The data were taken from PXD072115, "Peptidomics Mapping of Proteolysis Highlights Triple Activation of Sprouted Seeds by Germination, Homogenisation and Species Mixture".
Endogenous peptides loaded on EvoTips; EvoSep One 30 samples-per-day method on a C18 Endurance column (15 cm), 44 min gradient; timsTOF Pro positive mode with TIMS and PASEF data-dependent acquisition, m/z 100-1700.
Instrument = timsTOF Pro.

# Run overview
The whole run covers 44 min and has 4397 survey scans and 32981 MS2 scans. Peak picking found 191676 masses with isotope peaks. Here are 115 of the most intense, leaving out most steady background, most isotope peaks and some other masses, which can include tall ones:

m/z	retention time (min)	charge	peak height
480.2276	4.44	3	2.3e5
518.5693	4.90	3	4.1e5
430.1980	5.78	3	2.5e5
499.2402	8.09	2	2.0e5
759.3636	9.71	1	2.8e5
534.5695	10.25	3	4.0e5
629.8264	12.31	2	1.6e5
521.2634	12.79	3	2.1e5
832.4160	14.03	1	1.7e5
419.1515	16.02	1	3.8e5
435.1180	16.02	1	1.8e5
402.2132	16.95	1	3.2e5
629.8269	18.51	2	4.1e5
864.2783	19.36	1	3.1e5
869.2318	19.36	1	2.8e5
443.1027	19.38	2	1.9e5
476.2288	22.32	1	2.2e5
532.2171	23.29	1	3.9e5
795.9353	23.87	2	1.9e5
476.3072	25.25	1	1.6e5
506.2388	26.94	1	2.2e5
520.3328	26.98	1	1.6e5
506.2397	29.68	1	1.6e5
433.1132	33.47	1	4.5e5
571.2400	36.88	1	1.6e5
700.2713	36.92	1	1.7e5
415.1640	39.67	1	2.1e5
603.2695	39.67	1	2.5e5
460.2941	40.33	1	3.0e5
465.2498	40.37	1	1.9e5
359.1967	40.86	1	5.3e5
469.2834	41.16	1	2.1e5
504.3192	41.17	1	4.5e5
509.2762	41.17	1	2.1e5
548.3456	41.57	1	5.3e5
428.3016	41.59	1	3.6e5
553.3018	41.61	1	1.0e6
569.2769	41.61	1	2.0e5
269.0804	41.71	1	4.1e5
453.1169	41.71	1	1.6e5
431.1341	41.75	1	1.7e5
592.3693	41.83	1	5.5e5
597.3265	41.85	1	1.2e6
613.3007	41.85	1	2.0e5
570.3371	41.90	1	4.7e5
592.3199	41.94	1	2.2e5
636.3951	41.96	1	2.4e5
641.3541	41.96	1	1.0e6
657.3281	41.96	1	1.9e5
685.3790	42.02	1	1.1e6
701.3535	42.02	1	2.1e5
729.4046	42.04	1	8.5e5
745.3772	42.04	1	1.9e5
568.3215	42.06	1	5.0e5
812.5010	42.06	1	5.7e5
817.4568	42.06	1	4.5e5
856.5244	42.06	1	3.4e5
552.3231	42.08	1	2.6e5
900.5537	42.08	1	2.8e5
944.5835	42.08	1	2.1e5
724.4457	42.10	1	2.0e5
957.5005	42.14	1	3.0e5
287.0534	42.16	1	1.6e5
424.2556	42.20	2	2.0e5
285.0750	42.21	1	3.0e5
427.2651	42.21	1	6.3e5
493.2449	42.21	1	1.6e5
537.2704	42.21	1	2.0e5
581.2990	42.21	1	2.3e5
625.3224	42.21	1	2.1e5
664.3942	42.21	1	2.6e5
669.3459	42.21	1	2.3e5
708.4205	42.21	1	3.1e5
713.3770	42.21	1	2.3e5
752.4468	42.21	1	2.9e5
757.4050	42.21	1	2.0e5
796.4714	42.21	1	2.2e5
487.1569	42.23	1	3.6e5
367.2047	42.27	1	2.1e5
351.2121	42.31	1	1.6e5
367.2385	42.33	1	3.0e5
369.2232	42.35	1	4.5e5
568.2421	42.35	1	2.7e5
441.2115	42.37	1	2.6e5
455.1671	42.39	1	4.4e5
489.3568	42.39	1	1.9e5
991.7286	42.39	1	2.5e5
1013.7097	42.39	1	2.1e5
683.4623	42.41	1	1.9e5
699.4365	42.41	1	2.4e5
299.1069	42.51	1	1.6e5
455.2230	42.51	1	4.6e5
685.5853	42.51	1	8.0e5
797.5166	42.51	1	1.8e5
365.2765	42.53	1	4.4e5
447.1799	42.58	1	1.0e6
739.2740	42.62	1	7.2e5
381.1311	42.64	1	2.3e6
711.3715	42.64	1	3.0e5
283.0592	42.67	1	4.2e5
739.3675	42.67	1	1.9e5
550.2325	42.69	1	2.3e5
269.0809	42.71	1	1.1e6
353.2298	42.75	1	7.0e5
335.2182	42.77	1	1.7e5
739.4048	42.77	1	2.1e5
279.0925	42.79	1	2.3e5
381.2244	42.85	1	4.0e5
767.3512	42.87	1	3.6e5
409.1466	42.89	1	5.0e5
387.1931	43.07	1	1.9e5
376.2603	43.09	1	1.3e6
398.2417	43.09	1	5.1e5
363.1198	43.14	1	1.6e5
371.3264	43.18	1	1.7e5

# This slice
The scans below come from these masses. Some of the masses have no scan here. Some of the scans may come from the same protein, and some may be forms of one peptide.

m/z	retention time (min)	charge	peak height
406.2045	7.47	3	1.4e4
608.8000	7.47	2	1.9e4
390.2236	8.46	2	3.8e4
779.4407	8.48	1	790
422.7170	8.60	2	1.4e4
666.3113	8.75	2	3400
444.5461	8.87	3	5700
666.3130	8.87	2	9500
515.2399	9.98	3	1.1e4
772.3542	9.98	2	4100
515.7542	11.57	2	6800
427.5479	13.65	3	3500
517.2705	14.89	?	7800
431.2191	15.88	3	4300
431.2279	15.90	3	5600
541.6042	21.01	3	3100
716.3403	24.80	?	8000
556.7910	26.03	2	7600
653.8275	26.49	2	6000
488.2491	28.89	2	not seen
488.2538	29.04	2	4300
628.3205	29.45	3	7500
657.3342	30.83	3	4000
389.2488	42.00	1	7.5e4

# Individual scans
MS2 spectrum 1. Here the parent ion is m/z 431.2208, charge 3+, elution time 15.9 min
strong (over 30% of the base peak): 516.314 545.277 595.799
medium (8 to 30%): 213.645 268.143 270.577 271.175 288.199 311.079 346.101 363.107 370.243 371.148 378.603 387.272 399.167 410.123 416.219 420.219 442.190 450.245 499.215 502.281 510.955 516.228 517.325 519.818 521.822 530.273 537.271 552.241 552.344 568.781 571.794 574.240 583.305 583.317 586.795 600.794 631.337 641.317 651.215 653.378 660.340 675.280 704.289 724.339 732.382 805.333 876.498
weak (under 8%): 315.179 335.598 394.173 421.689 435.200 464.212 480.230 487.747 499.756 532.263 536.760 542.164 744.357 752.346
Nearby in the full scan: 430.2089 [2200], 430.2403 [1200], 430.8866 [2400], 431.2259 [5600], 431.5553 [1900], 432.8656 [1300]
Best hit: TTGRNMDEVLR, 99%
Identified fragments: 288.199 y2, 387.272 y3, 516.314 y4, 631.337 y5, 545.277 y9^2+, 595.799 y10^2+, 416.219 b4, 530.273 b5, 271.175 y2-17, 370.243 y3-17, 744.357 y6-18, 536.760 y9-17^2+, 586.795 y10-18^2+, 315.179 int(TGR)

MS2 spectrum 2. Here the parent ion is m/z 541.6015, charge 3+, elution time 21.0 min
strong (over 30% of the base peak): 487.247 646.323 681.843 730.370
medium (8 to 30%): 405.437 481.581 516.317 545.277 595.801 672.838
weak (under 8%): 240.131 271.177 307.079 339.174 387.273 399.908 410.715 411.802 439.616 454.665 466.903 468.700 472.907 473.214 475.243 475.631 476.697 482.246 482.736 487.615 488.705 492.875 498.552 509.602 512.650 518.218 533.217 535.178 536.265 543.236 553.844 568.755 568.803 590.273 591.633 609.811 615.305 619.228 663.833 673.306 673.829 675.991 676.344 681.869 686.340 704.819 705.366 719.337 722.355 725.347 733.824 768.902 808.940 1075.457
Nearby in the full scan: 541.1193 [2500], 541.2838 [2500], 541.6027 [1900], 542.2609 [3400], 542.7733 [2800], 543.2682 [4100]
Compared with scan 1, the neutral mass is about 331.14 Da heavier. The peaks in common include that scan's y3, y4, y9^2+ and y10^2+.
Best hit: YPATTGRNMDEVLR, 99%
Identified fragments: 387.273 y3, 516.317 y4, 545.277 y9^2+, 595.801 y10^2+, 646.323 y11^2+, 681.843 y12^2+, 730.370 y13^2+, 487.247 y13^3+, 271.177 y2-17, 672.838 y12-18^2+

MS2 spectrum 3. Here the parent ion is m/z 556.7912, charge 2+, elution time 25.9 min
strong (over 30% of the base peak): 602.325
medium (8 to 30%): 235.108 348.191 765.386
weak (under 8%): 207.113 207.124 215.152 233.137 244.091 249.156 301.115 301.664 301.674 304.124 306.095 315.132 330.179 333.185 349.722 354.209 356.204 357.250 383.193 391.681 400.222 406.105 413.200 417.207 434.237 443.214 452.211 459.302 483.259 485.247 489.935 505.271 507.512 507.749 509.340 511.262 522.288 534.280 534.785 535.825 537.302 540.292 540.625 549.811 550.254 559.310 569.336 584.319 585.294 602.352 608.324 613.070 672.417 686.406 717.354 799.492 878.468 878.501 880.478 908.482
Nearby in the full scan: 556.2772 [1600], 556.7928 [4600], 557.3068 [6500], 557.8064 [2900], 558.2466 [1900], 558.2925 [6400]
Best hit: SFLYPATTGR, 99%
Identified fragments: 333.185 y3, 434.237 y4, 505.271 y5, 602.325 y6, 301.664 y6^2+, 765.386 y7, 383.193 y7^2+, 878.468 y8, 235.108 b2, 348.191 b3, 511.262 b4, 417.207 y4-17, 584.319 y6-18, 585.294 y6-17, 330.179 b3-18, 207.113 a2, 483.259 a4

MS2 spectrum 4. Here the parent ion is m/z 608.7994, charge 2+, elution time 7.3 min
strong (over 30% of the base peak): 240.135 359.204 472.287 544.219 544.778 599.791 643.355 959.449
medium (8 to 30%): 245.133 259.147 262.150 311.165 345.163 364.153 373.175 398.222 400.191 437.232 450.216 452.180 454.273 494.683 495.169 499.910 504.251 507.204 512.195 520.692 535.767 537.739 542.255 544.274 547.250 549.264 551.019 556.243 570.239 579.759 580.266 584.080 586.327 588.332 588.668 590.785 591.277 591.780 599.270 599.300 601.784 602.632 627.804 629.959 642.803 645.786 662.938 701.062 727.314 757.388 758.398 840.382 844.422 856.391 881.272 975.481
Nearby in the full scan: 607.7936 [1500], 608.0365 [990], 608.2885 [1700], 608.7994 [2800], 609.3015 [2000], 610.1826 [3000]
Best hit: EKDSNGNLPSR, 99%
Identified fragments: 262.150 y2, 359.204 y3, 472.287 y4, 586.327 y5, 643.355 y6, 757.388 y7, 844.422 y8, 959.449 y9, 544.274 y10^2+, 373.175 b3, 454.273 y4-18, 535.767 y10-17^2+, 240.135 b2-18, 556.243 b5-18, 364.153 b7-18^2+, 840.382 b8-18, 599.791 parent-18^2+, 544.778 y10^2+ isotope

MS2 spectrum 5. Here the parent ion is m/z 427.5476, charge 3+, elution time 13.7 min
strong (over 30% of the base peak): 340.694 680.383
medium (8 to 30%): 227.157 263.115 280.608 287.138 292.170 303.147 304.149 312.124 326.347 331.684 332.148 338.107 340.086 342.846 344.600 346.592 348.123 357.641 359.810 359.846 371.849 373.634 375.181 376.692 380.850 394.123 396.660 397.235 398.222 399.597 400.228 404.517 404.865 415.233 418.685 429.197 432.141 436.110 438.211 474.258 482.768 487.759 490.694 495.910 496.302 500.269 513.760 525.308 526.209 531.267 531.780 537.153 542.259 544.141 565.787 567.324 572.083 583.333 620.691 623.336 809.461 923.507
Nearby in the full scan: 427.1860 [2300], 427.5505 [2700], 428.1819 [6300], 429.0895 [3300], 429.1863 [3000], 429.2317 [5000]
Best hit: DSNGNLPSRALH, 90%
Identified fragments: 496.302 y4, 583.333 y5, 292.170 y5^2+, 680.383 y6, 340.694 y6^2+, 397.235 y7^2+, 482.768 y9^2+, 331.684 y6-18^2+, 474.258 y9-17^2+

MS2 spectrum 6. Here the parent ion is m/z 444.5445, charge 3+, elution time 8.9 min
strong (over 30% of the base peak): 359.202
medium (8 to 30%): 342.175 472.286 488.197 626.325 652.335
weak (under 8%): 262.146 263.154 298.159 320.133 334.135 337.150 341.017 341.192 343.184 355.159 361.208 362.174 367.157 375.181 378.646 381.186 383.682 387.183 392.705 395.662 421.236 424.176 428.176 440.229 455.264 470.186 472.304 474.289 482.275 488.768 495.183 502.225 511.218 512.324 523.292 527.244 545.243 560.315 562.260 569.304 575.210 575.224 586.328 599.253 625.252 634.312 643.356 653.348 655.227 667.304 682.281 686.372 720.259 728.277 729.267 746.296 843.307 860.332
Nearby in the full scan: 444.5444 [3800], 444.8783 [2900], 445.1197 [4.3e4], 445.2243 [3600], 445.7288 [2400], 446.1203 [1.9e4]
Compared with scan 4, the neutral mass is about 115.03 Da heavier. Recurring here: scan 4's y3, y4, y5 and y6. Shifted by that mass: that scan's b3 to 488.197 (b4 here).
Best hit: DEKDSNGNLPSR, 99%
Identified fragments: 359.202 y3, 472.286 y4, 586.328 y5, 643.356 y6, 488.197 b4, 575.224 b5, 746.296 b7, 860.332 b8, 341.192 y3-18, 342.175 y3-17, 455.264 y4-17, 569.304 y5-17, 626.325 y6-17, 355.159 b3-18, 470.186 b4-18, 728.277 b7-18, 729.267 b7-17, 843.307 b8-17

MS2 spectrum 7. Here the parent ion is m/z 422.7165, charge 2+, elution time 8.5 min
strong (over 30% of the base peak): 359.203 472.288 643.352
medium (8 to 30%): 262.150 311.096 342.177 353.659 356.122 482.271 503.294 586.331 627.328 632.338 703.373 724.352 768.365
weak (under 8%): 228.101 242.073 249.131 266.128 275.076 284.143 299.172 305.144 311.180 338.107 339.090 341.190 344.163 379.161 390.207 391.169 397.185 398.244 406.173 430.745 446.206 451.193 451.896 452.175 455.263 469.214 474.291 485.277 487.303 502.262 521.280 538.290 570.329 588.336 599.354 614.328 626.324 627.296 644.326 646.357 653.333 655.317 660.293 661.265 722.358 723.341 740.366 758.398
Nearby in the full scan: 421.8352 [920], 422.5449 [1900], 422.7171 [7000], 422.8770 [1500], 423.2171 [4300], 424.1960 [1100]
Against scan 4, the neutral mass is about 372.17 Da lighter. The peaks in common include scan 4's y2, y3, y4, y5 and y6.
Best hit: SNGNLPSR, 99%
Identified fragments: 262.150 y2, 359.203 y3, 472.288 y4, 586.331 y5, 643.352 y6, 341.190 y3-18, 342.177 y3-17, 455.263 y4-17, 626.324 y6-17, 740.366 y7-17, 356.122 b4-17

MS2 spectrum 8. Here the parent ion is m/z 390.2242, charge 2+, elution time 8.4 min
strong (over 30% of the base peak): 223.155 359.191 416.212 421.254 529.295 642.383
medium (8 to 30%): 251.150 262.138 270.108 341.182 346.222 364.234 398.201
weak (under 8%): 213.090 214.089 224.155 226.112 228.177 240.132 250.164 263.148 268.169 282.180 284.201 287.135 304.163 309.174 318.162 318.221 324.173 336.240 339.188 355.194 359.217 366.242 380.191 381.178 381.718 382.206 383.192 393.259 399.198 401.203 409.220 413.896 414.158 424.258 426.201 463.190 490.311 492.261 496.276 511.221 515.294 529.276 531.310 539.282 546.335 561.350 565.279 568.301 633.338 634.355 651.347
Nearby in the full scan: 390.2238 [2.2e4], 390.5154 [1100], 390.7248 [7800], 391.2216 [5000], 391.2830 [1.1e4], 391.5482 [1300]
Best hit: HIIGPDK, 99%
Identified fragments: 262.138 y2, 359.191 y3, 416.212 y4, 529.295 y5, 642.383 y6, 251.150 b2, 364.234 b3, 421.254 b4, 633.338 b6, 341.182 y3-18, 398.201 y4-18, 346.222 b3-18, 223.155 a2, 336.240 a3, 393.259 a4, 270.108 int(GPD), 383.192 int(IGPD)

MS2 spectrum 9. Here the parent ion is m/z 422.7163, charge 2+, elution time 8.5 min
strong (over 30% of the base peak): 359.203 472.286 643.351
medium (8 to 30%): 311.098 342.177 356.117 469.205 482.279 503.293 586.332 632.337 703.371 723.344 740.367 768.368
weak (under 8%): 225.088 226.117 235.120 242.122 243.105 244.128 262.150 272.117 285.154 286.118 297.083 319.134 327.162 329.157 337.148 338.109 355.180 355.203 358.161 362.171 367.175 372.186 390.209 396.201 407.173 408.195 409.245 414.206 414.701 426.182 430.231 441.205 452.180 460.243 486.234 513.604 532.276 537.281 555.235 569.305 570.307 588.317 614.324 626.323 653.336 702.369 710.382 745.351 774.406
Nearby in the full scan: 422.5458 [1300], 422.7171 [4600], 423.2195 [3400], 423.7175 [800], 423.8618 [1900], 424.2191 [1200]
The same precursor as scan 7 and at about the same time. Shared peaks include that scan's y2, y3, y4, y5 and y6.
Best hit: SNGNLPSR, 99%
Identified fragments: 262.150 y2, 359.203 y3, 472.286 y4, 586.332 y5, 643.351 y6, 486.234 b5, 342.177 y3-17, 569.305 y5-17, 285.154 y5-17^2+, 626.323 y6-17, 740.367 y7-17, 356.117 b4-17, 469.205 b5-17, 414.206 parent-17^2+

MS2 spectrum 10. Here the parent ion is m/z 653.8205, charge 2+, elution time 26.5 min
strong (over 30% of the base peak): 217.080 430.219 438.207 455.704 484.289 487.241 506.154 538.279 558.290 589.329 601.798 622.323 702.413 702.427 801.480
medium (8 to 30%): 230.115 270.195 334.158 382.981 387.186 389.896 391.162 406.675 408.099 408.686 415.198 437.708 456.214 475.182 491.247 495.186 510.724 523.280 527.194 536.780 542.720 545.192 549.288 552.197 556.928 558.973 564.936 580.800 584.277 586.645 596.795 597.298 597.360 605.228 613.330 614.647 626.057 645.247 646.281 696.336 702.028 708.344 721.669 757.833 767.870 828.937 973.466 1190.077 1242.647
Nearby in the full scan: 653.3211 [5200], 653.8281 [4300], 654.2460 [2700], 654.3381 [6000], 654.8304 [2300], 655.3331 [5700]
Best hit: NM(+15.99)DEVLRVVES, 99%
Identified fragments: 334.158 y3, 589.329 y5, 702.413 y6, 801.480 y7, 523.280 y9^2+, 596.795 y10^2+, 506.154 b4, 605.228 b5, 437.708 b7^2+, 973.466 b8, 487.241 b8^2+, 536.780 b9^2+, 217.080 y2-18, 484.289 int(RVVE), 597.298 y10^2+ isotope

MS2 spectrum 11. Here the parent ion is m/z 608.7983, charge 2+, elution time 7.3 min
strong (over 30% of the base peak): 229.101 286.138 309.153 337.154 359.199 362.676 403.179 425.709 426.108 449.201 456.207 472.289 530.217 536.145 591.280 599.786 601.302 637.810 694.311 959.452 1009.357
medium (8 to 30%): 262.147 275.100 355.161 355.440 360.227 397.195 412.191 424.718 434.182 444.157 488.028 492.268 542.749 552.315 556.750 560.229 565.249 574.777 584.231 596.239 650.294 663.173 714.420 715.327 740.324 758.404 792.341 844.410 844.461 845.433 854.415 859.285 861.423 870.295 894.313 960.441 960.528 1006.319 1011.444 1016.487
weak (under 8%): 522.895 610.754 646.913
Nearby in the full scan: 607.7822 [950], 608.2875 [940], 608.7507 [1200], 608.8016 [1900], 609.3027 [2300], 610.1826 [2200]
Same precursor as scan 4 and at about the same time. Recurring here: scan 4's y2, y3, y4, y8 and y9.
Best hit: EKDSNGNLPSR, 65%; else none of these, 35%
Identified fragments: 262.147 y2, 359.199 y3, 472.289 y4, 844.410 y8, 959.452 y9, 355.161 b3-18, 599.786 parent-18^2+

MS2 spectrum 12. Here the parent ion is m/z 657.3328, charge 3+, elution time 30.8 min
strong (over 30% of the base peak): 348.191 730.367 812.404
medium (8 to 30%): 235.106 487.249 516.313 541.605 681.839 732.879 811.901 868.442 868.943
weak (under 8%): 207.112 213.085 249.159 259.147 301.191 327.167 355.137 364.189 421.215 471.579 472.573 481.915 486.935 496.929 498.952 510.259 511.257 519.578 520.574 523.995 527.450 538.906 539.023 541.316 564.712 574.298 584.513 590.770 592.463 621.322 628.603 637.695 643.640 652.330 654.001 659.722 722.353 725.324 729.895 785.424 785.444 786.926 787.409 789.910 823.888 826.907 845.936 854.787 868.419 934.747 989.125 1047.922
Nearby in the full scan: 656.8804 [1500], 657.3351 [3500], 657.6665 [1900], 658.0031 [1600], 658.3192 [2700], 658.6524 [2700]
Compared with scan 2, this peptide measures about 347.19 Da heavier. The peaks in common include scan 2's y4, y12^2+ and y13^2+.
Best hit: SFLYPATTGRNMDEVLR, 90%
Identified fragments: 516.313 y4, 681.839 y12^2+, 730.367 y13^2+, 811.901 y14^2+, 541.605 y14^3+, 868.442 y15^2+, 235.106 b2, 348.191 b3, 511.257 b4, 207.112 a2, 812.404 y14^2+ isotope, 868.943 y15^2+ isotope

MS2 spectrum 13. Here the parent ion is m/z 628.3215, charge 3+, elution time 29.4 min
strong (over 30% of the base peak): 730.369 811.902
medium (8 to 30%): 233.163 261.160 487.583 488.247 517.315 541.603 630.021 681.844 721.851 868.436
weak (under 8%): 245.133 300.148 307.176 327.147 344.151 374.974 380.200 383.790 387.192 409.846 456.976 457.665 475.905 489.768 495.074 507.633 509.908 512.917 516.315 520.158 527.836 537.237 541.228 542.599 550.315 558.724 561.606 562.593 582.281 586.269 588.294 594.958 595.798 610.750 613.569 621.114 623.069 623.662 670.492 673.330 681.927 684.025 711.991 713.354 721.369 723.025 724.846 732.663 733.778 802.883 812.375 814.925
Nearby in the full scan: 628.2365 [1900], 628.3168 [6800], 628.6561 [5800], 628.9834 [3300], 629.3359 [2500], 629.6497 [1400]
Compared with scan 12, the neutral mass is about 87.03 Da lighter. Shared peaks include that scan's y4, y12^2+, y13^2+, y14^2+, y14^3+ and y15^2+. Moved by the same mass: scan 12's b3 to 261.160 (b2 here).
Best hit: FLYPATTGRNMDEVLR, 90%
Identified fragments: 516.315 y4, 595.798 y10^2+, 681.844 y12^2+, 730.369 y13^2+, 811.902 y14^2+, 541.603 y14^3+, 868.436 y15^2+, 261.160 b2, 673.330 y12-17^2+, 721.369 y13-18^2+, 721.851 y13-17^2+, 233.163 a2

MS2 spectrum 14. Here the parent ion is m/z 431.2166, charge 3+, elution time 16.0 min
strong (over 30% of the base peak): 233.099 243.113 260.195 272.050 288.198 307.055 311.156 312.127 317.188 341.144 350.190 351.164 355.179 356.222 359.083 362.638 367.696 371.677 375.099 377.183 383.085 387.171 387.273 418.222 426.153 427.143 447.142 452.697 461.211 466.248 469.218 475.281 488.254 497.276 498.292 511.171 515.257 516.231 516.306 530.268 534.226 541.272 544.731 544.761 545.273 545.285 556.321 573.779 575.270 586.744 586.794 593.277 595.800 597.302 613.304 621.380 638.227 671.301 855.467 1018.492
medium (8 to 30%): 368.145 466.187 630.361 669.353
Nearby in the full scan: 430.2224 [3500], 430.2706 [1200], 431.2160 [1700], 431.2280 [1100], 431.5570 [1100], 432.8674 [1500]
Same precursor as scan 1 and at about the same time. The peaks in common include that scan's b5, y2, y3, y4, y9^2+ and y10^2+.
Best hit: TTGRNMDEVLR, 85%; else none of these, 15%
Identified fragments: 288.198 y2, 387.273 y3, 516.306 y4, 545.273 y9^2+, 595.800 y10^2+, 530.268 b5, 586.794 y10-18^2+

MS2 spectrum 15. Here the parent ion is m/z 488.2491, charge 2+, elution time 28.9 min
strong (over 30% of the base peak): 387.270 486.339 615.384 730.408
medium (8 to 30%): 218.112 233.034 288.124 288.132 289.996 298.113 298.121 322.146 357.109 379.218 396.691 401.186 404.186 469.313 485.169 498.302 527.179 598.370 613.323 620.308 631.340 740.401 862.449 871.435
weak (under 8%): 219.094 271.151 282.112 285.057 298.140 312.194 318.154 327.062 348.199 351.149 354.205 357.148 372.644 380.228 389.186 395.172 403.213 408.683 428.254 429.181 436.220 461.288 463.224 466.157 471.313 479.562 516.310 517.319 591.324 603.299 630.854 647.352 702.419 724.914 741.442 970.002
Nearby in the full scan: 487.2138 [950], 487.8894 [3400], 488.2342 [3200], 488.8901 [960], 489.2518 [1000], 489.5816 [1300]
Best hit: NMDEVLRV, 99%
Identified fragments: 387.270 y3, 486.339 y4, 615.384 y5, 730.408 y6, 469.313 y4-17, 498.302 int(EVLR)

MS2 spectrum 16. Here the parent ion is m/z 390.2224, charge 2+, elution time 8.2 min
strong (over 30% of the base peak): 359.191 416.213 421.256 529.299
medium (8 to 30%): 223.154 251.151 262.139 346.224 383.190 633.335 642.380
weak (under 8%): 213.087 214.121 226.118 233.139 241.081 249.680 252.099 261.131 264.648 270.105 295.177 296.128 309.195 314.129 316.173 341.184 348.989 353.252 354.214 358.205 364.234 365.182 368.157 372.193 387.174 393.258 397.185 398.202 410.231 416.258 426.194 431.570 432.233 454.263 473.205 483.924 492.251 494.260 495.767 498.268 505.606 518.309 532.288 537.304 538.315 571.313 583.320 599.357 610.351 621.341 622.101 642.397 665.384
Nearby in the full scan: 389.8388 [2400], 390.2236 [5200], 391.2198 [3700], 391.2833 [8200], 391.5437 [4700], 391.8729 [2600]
The same precursor as scan 8 and at about the same time. Recurring here: that scan's b3, b4, b6, y2, y3, y4, y5 and y6.
Best hit: HIIGPDK, 99%
Identified fragments: 262.139 y2, 359.191 y3, 416.213 y4, 529.299 y5, 642.380 y6, 251.151 b2, 364.234 b3, 421.256 b4, 518.309 b5, 633.335 b6, 341.184 y3-18, 398.202 y4-18, 233.139 b2-18, 346.224 b3-18, 223.154 a2, 393.258 a4, 213.087 int(PD), 383.190 int(IGPD)

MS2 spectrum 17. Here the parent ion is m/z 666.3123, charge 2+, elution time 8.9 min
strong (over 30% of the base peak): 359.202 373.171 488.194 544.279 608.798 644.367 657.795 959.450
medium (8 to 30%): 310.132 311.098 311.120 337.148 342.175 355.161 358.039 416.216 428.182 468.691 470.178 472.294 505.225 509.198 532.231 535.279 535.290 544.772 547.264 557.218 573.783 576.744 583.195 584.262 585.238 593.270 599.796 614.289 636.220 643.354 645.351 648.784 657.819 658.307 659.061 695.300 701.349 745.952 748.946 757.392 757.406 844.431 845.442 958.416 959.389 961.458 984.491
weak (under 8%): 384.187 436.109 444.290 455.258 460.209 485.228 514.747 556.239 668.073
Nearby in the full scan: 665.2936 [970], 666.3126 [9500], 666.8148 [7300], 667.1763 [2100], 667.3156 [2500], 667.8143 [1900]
The same neutral mass as scan 6, in a different charge state and at about the same time. The peaks in common include scan 6's b4, y3, y4 and y6.
Best hit: DEKDSNGNLPSR, 99%
Identified fragments: 359.202 y3, 472.294 y4, 643.354 y6, 757.392 y7, 844.431 y8, 959.450 y9, 544.279 y10^2+, 608.798 y11^2+, 373.171 b3, 488.194 b4, 342.175 y3-17, 455.258 y4-17, 535.279 y10-18^2+, 599.796 y11-18^2+, 355.161 b3-18, 557.218 b5-18, 657.795 parent-17^2+

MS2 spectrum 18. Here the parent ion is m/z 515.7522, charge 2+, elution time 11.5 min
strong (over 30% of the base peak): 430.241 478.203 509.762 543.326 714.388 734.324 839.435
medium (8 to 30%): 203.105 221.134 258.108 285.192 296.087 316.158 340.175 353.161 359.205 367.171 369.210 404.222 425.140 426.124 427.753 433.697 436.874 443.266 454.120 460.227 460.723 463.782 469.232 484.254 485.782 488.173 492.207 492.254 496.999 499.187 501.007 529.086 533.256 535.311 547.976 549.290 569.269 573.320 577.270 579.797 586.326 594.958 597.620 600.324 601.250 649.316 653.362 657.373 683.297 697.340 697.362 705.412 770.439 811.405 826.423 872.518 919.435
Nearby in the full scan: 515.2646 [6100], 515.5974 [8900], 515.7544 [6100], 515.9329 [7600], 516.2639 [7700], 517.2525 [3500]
Best hit: DSNGNLPSRA, 90%
Identified fragments: 430.241 y4, 543.326 y5, 657.373 y6, 714.388 y7, 488.173 b5, 601.250 b6, 316.158 y3-17, 697.362 y7-17, 811.405 y8-17

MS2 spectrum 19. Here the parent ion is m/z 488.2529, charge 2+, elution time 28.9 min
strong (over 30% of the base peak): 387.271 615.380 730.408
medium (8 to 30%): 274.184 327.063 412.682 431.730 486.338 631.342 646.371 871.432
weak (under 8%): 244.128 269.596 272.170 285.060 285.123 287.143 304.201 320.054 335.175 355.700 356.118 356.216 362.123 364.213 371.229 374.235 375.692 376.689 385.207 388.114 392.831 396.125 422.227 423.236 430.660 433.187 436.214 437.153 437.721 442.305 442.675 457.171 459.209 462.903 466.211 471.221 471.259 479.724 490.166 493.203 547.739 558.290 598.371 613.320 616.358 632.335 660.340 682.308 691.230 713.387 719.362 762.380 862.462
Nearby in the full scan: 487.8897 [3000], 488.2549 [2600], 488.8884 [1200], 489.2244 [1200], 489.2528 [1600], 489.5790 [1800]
Same precursor as scan 15 and at about the same time. Recurring here: scan 15's y3, y4, y5 and y6.
Best hit: NMDEVLRV, 99%
Identified fragments: 274.184 y2, 387.271 y3, 486.338 y4, 615.380 y5, 730.408 y6, 713.387 y6-17, 422.227 y7-18^2+

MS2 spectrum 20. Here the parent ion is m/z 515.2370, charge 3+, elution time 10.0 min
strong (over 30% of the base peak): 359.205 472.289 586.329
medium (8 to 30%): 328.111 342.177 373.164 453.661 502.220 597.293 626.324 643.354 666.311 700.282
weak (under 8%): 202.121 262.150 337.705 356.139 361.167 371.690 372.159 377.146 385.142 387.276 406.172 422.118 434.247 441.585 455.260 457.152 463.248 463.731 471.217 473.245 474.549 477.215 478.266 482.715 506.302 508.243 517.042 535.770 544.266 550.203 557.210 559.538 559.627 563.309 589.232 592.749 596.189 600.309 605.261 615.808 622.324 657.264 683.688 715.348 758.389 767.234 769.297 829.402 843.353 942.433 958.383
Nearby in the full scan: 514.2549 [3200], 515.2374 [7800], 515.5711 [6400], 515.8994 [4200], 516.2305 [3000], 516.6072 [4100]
Relative to scan 6, this peptide measures about 212.08 Da heavier. The peaks in common include that scan's y3, y4, y5 and y6. Moved by the same mass: scan 6's b4 to 700.282 (b6 here), b7 to 958.383 (b9 here).
Best hit: DPDEKDSNGNLPSR, 99%
Identified fragments: 262.150 y2, 359.205 y3, 472.289 y4, 586.329 y5, 643.354 y6, 666.311 y12^2+, 328.111 b3, 457.152 b4, 700.282 b6, 958.383 b9, 342.177 y3-17, 455.260 y4-17, 626.324 y6-17, 942.433 y9-17, 471.217 y9-18^2+, 535.770 y10-17^2+, 769.297 b7-18

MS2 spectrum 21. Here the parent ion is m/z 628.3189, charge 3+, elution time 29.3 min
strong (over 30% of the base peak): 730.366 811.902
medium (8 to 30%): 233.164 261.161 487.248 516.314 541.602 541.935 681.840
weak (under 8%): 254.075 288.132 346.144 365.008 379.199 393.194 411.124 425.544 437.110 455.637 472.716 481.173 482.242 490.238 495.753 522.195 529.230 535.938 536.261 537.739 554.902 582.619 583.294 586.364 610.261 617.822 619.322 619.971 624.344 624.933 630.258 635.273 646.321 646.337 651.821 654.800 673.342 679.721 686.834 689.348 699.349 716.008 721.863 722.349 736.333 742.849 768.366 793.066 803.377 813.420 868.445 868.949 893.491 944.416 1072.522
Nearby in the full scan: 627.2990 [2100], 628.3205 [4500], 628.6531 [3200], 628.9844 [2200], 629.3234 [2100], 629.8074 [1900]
Same precursor as scan 13 and at about the same time. The peaks in common include scan 13's b2, y4, y12^2+, y13^2+, y14^2+, y14^3+ and y15^2+.
Best hit: FLYPATTGRNMDEVLR, 90%
Identified fragments: 516.314 y4, 646.321 y11^2+, 681.840 y12^2+, 730.366 y13^2+, 487.248 y13^3+, 811.902 y14^2+, 541.602 y14^3+, 868.445 y15^2+, 261.161 b2, 1072.522 y9-17, 536.261 y9-18^2+, 673.342 y12-17^2+, 721.863 y13-17^2+, 803.377 y14-17^2+, 495.753 b9-17^2+, 233.164 a2, 541.935 y14^3+ isotope

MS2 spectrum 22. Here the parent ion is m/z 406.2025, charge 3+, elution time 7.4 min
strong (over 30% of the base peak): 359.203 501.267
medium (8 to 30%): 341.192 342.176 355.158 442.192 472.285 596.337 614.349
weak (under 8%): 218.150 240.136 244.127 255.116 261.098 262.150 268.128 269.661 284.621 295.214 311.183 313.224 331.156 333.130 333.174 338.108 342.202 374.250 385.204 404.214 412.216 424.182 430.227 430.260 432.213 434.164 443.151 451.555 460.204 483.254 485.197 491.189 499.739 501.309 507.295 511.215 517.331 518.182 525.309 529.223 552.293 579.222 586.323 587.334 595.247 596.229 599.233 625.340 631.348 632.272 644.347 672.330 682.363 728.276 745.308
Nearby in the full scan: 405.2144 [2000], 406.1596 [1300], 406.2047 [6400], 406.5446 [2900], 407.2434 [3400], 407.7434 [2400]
Same neutral mass as scan 4, in a different charge state and at about the same time. Shared peaks include that scan's y2, y3, y4 and y5.
Best hit: EKDSNGNLPSR, 99%
Identified fragments: 262.150 y2, 359.203 y3, 472.285 y4, 586.323 y5, 460.204 b4, 745.308 b7, 341.192 y3-18, 342.176 y3-17, 625.340 y6-18, 240.136 b2-18, 355.158 b3-18, 442.192 b4-18, 728.276 b7-17, 244.127 int(KD), 412.216 int(NLPS)

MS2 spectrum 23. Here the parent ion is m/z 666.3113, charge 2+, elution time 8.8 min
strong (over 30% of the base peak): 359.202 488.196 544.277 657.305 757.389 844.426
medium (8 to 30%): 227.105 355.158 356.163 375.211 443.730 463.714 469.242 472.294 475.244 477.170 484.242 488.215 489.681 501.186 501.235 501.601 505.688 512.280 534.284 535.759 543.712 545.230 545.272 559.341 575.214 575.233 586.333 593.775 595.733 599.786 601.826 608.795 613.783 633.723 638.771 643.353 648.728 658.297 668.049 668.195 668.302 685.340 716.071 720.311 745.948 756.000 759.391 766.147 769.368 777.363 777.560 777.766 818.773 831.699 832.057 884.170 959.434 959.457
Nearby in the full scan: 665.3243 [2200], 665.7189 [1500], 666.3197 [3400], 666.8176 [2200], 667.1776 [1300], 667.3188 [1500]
Same precursor as scan 17 and at about the same time. The peaks in common include scan 17's y3, y4, y6, y7, y8, y9, y10^2+ and y11^2+.
Best hit: DEKDSNGNLPSR, 99%
Identified fragments: 359.202 y3, 472.294 y4, 586.333 y5, 643.353 y6, 757.389 y7, 844.426 y8, 959.457 y9, 544.277 y10^2+, 608.795 y11^2+, 488.196 b4, 575.233 b5, 535.759 y10-17^2+, 599.786 y11-18^2+, 355.158 b3-18, 657.305 parent-18^2+

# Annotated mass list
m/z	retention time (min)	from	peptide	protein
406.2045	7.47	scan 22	EKDSNGNLPSR	Peroxiredoxin (A0A1S2YGY5)
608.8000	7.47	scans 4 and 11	EKDSNGNLPSR	Peroxiredoxin (A0A1S2YGY5)
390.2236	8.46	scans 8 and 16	HIIGPDK	Peroxiredoxin (A0A1S2YGY5)
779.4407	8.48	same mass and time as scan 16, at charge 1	HIIGPDK	Peroxiredoxin (A0A1S2YGY5)
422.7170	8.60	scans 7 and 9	SNGNLPSR	Peroxiredoxin (A0A1S2YGY5)
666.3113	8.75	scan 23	DEKDSNGNLPSR	Peroxiredoxin (A0A1S2YGY5)
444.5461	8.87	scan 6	DEKDSNGNLPSR	Peroxiredoxin (A0A1S2YGY5)
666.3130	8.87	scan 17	DEKDSNGNLPSR	Peroxiredoxin (A0A1S2YGY5)
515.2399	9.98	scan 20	DPDEKDSNGNLPSR	Peroxiredoxin (A0A1S2YGY5)
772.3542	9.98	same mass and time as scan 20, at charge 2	DPDEKDSNGNLPSR	Peroxiredoxin (A0A1S2YGY5)
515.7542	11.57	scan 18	DSNGNLPSRA	Peroxiredoxin (A0A1S2YGY5)
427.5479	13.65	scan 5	DSNGNLPSRALH	Peroxiredoxin (A0A1S2YGY5)
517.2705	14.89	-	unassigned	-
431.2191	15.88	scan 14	TTGRNMDEVLR	Peroxiredoxin (A0A1S2YGY5)
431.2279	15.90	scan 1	TTGRNMDEVLR	Peroxiredoxin (A0A1S2YGY5)
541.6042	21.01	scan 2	YPATTGRNMDEVLR	Peroxiredoxin (A0A1S2YGY5)
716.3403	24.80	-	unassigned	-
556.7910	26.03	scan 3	SFLYPATTGR	Peroxiredoxin (A0A1S2YGY5)
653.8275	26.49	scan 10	NM(+15.99)DEVLRVVES	Peroxiredoxin (A0A1S2YGY5)
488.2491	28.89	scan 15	NMDEVLRV	Peroxiredoxin (A0A1S2YGY5)
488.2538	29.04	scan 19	NMDEVLRV	Peroxiredoxin (A0A1S2YGY5)
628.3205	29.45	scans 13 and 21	FLYPATTGRNMDEVLR	Peroxiredoxin (A0A1S2YGY5)
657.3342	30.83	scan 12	SFLYPATTGRNMDEVLR	Peroxiredoxin (A0A1S2YGY5)
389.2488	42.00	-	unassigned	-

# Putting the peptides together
- Scans 1, 2, 3, 4, 5, 6, 7, 8, 9, 10, 12, 13, 14, 15, 16, 17, 18, 19, 20, 21, 22 and 23: 14 peptides of Peroxiredoxin (LOC101507526, A0A1S2YGY5). These scans cover residues 114-136 and 141-161 of its 218 residues. Scan 11 may belong here too.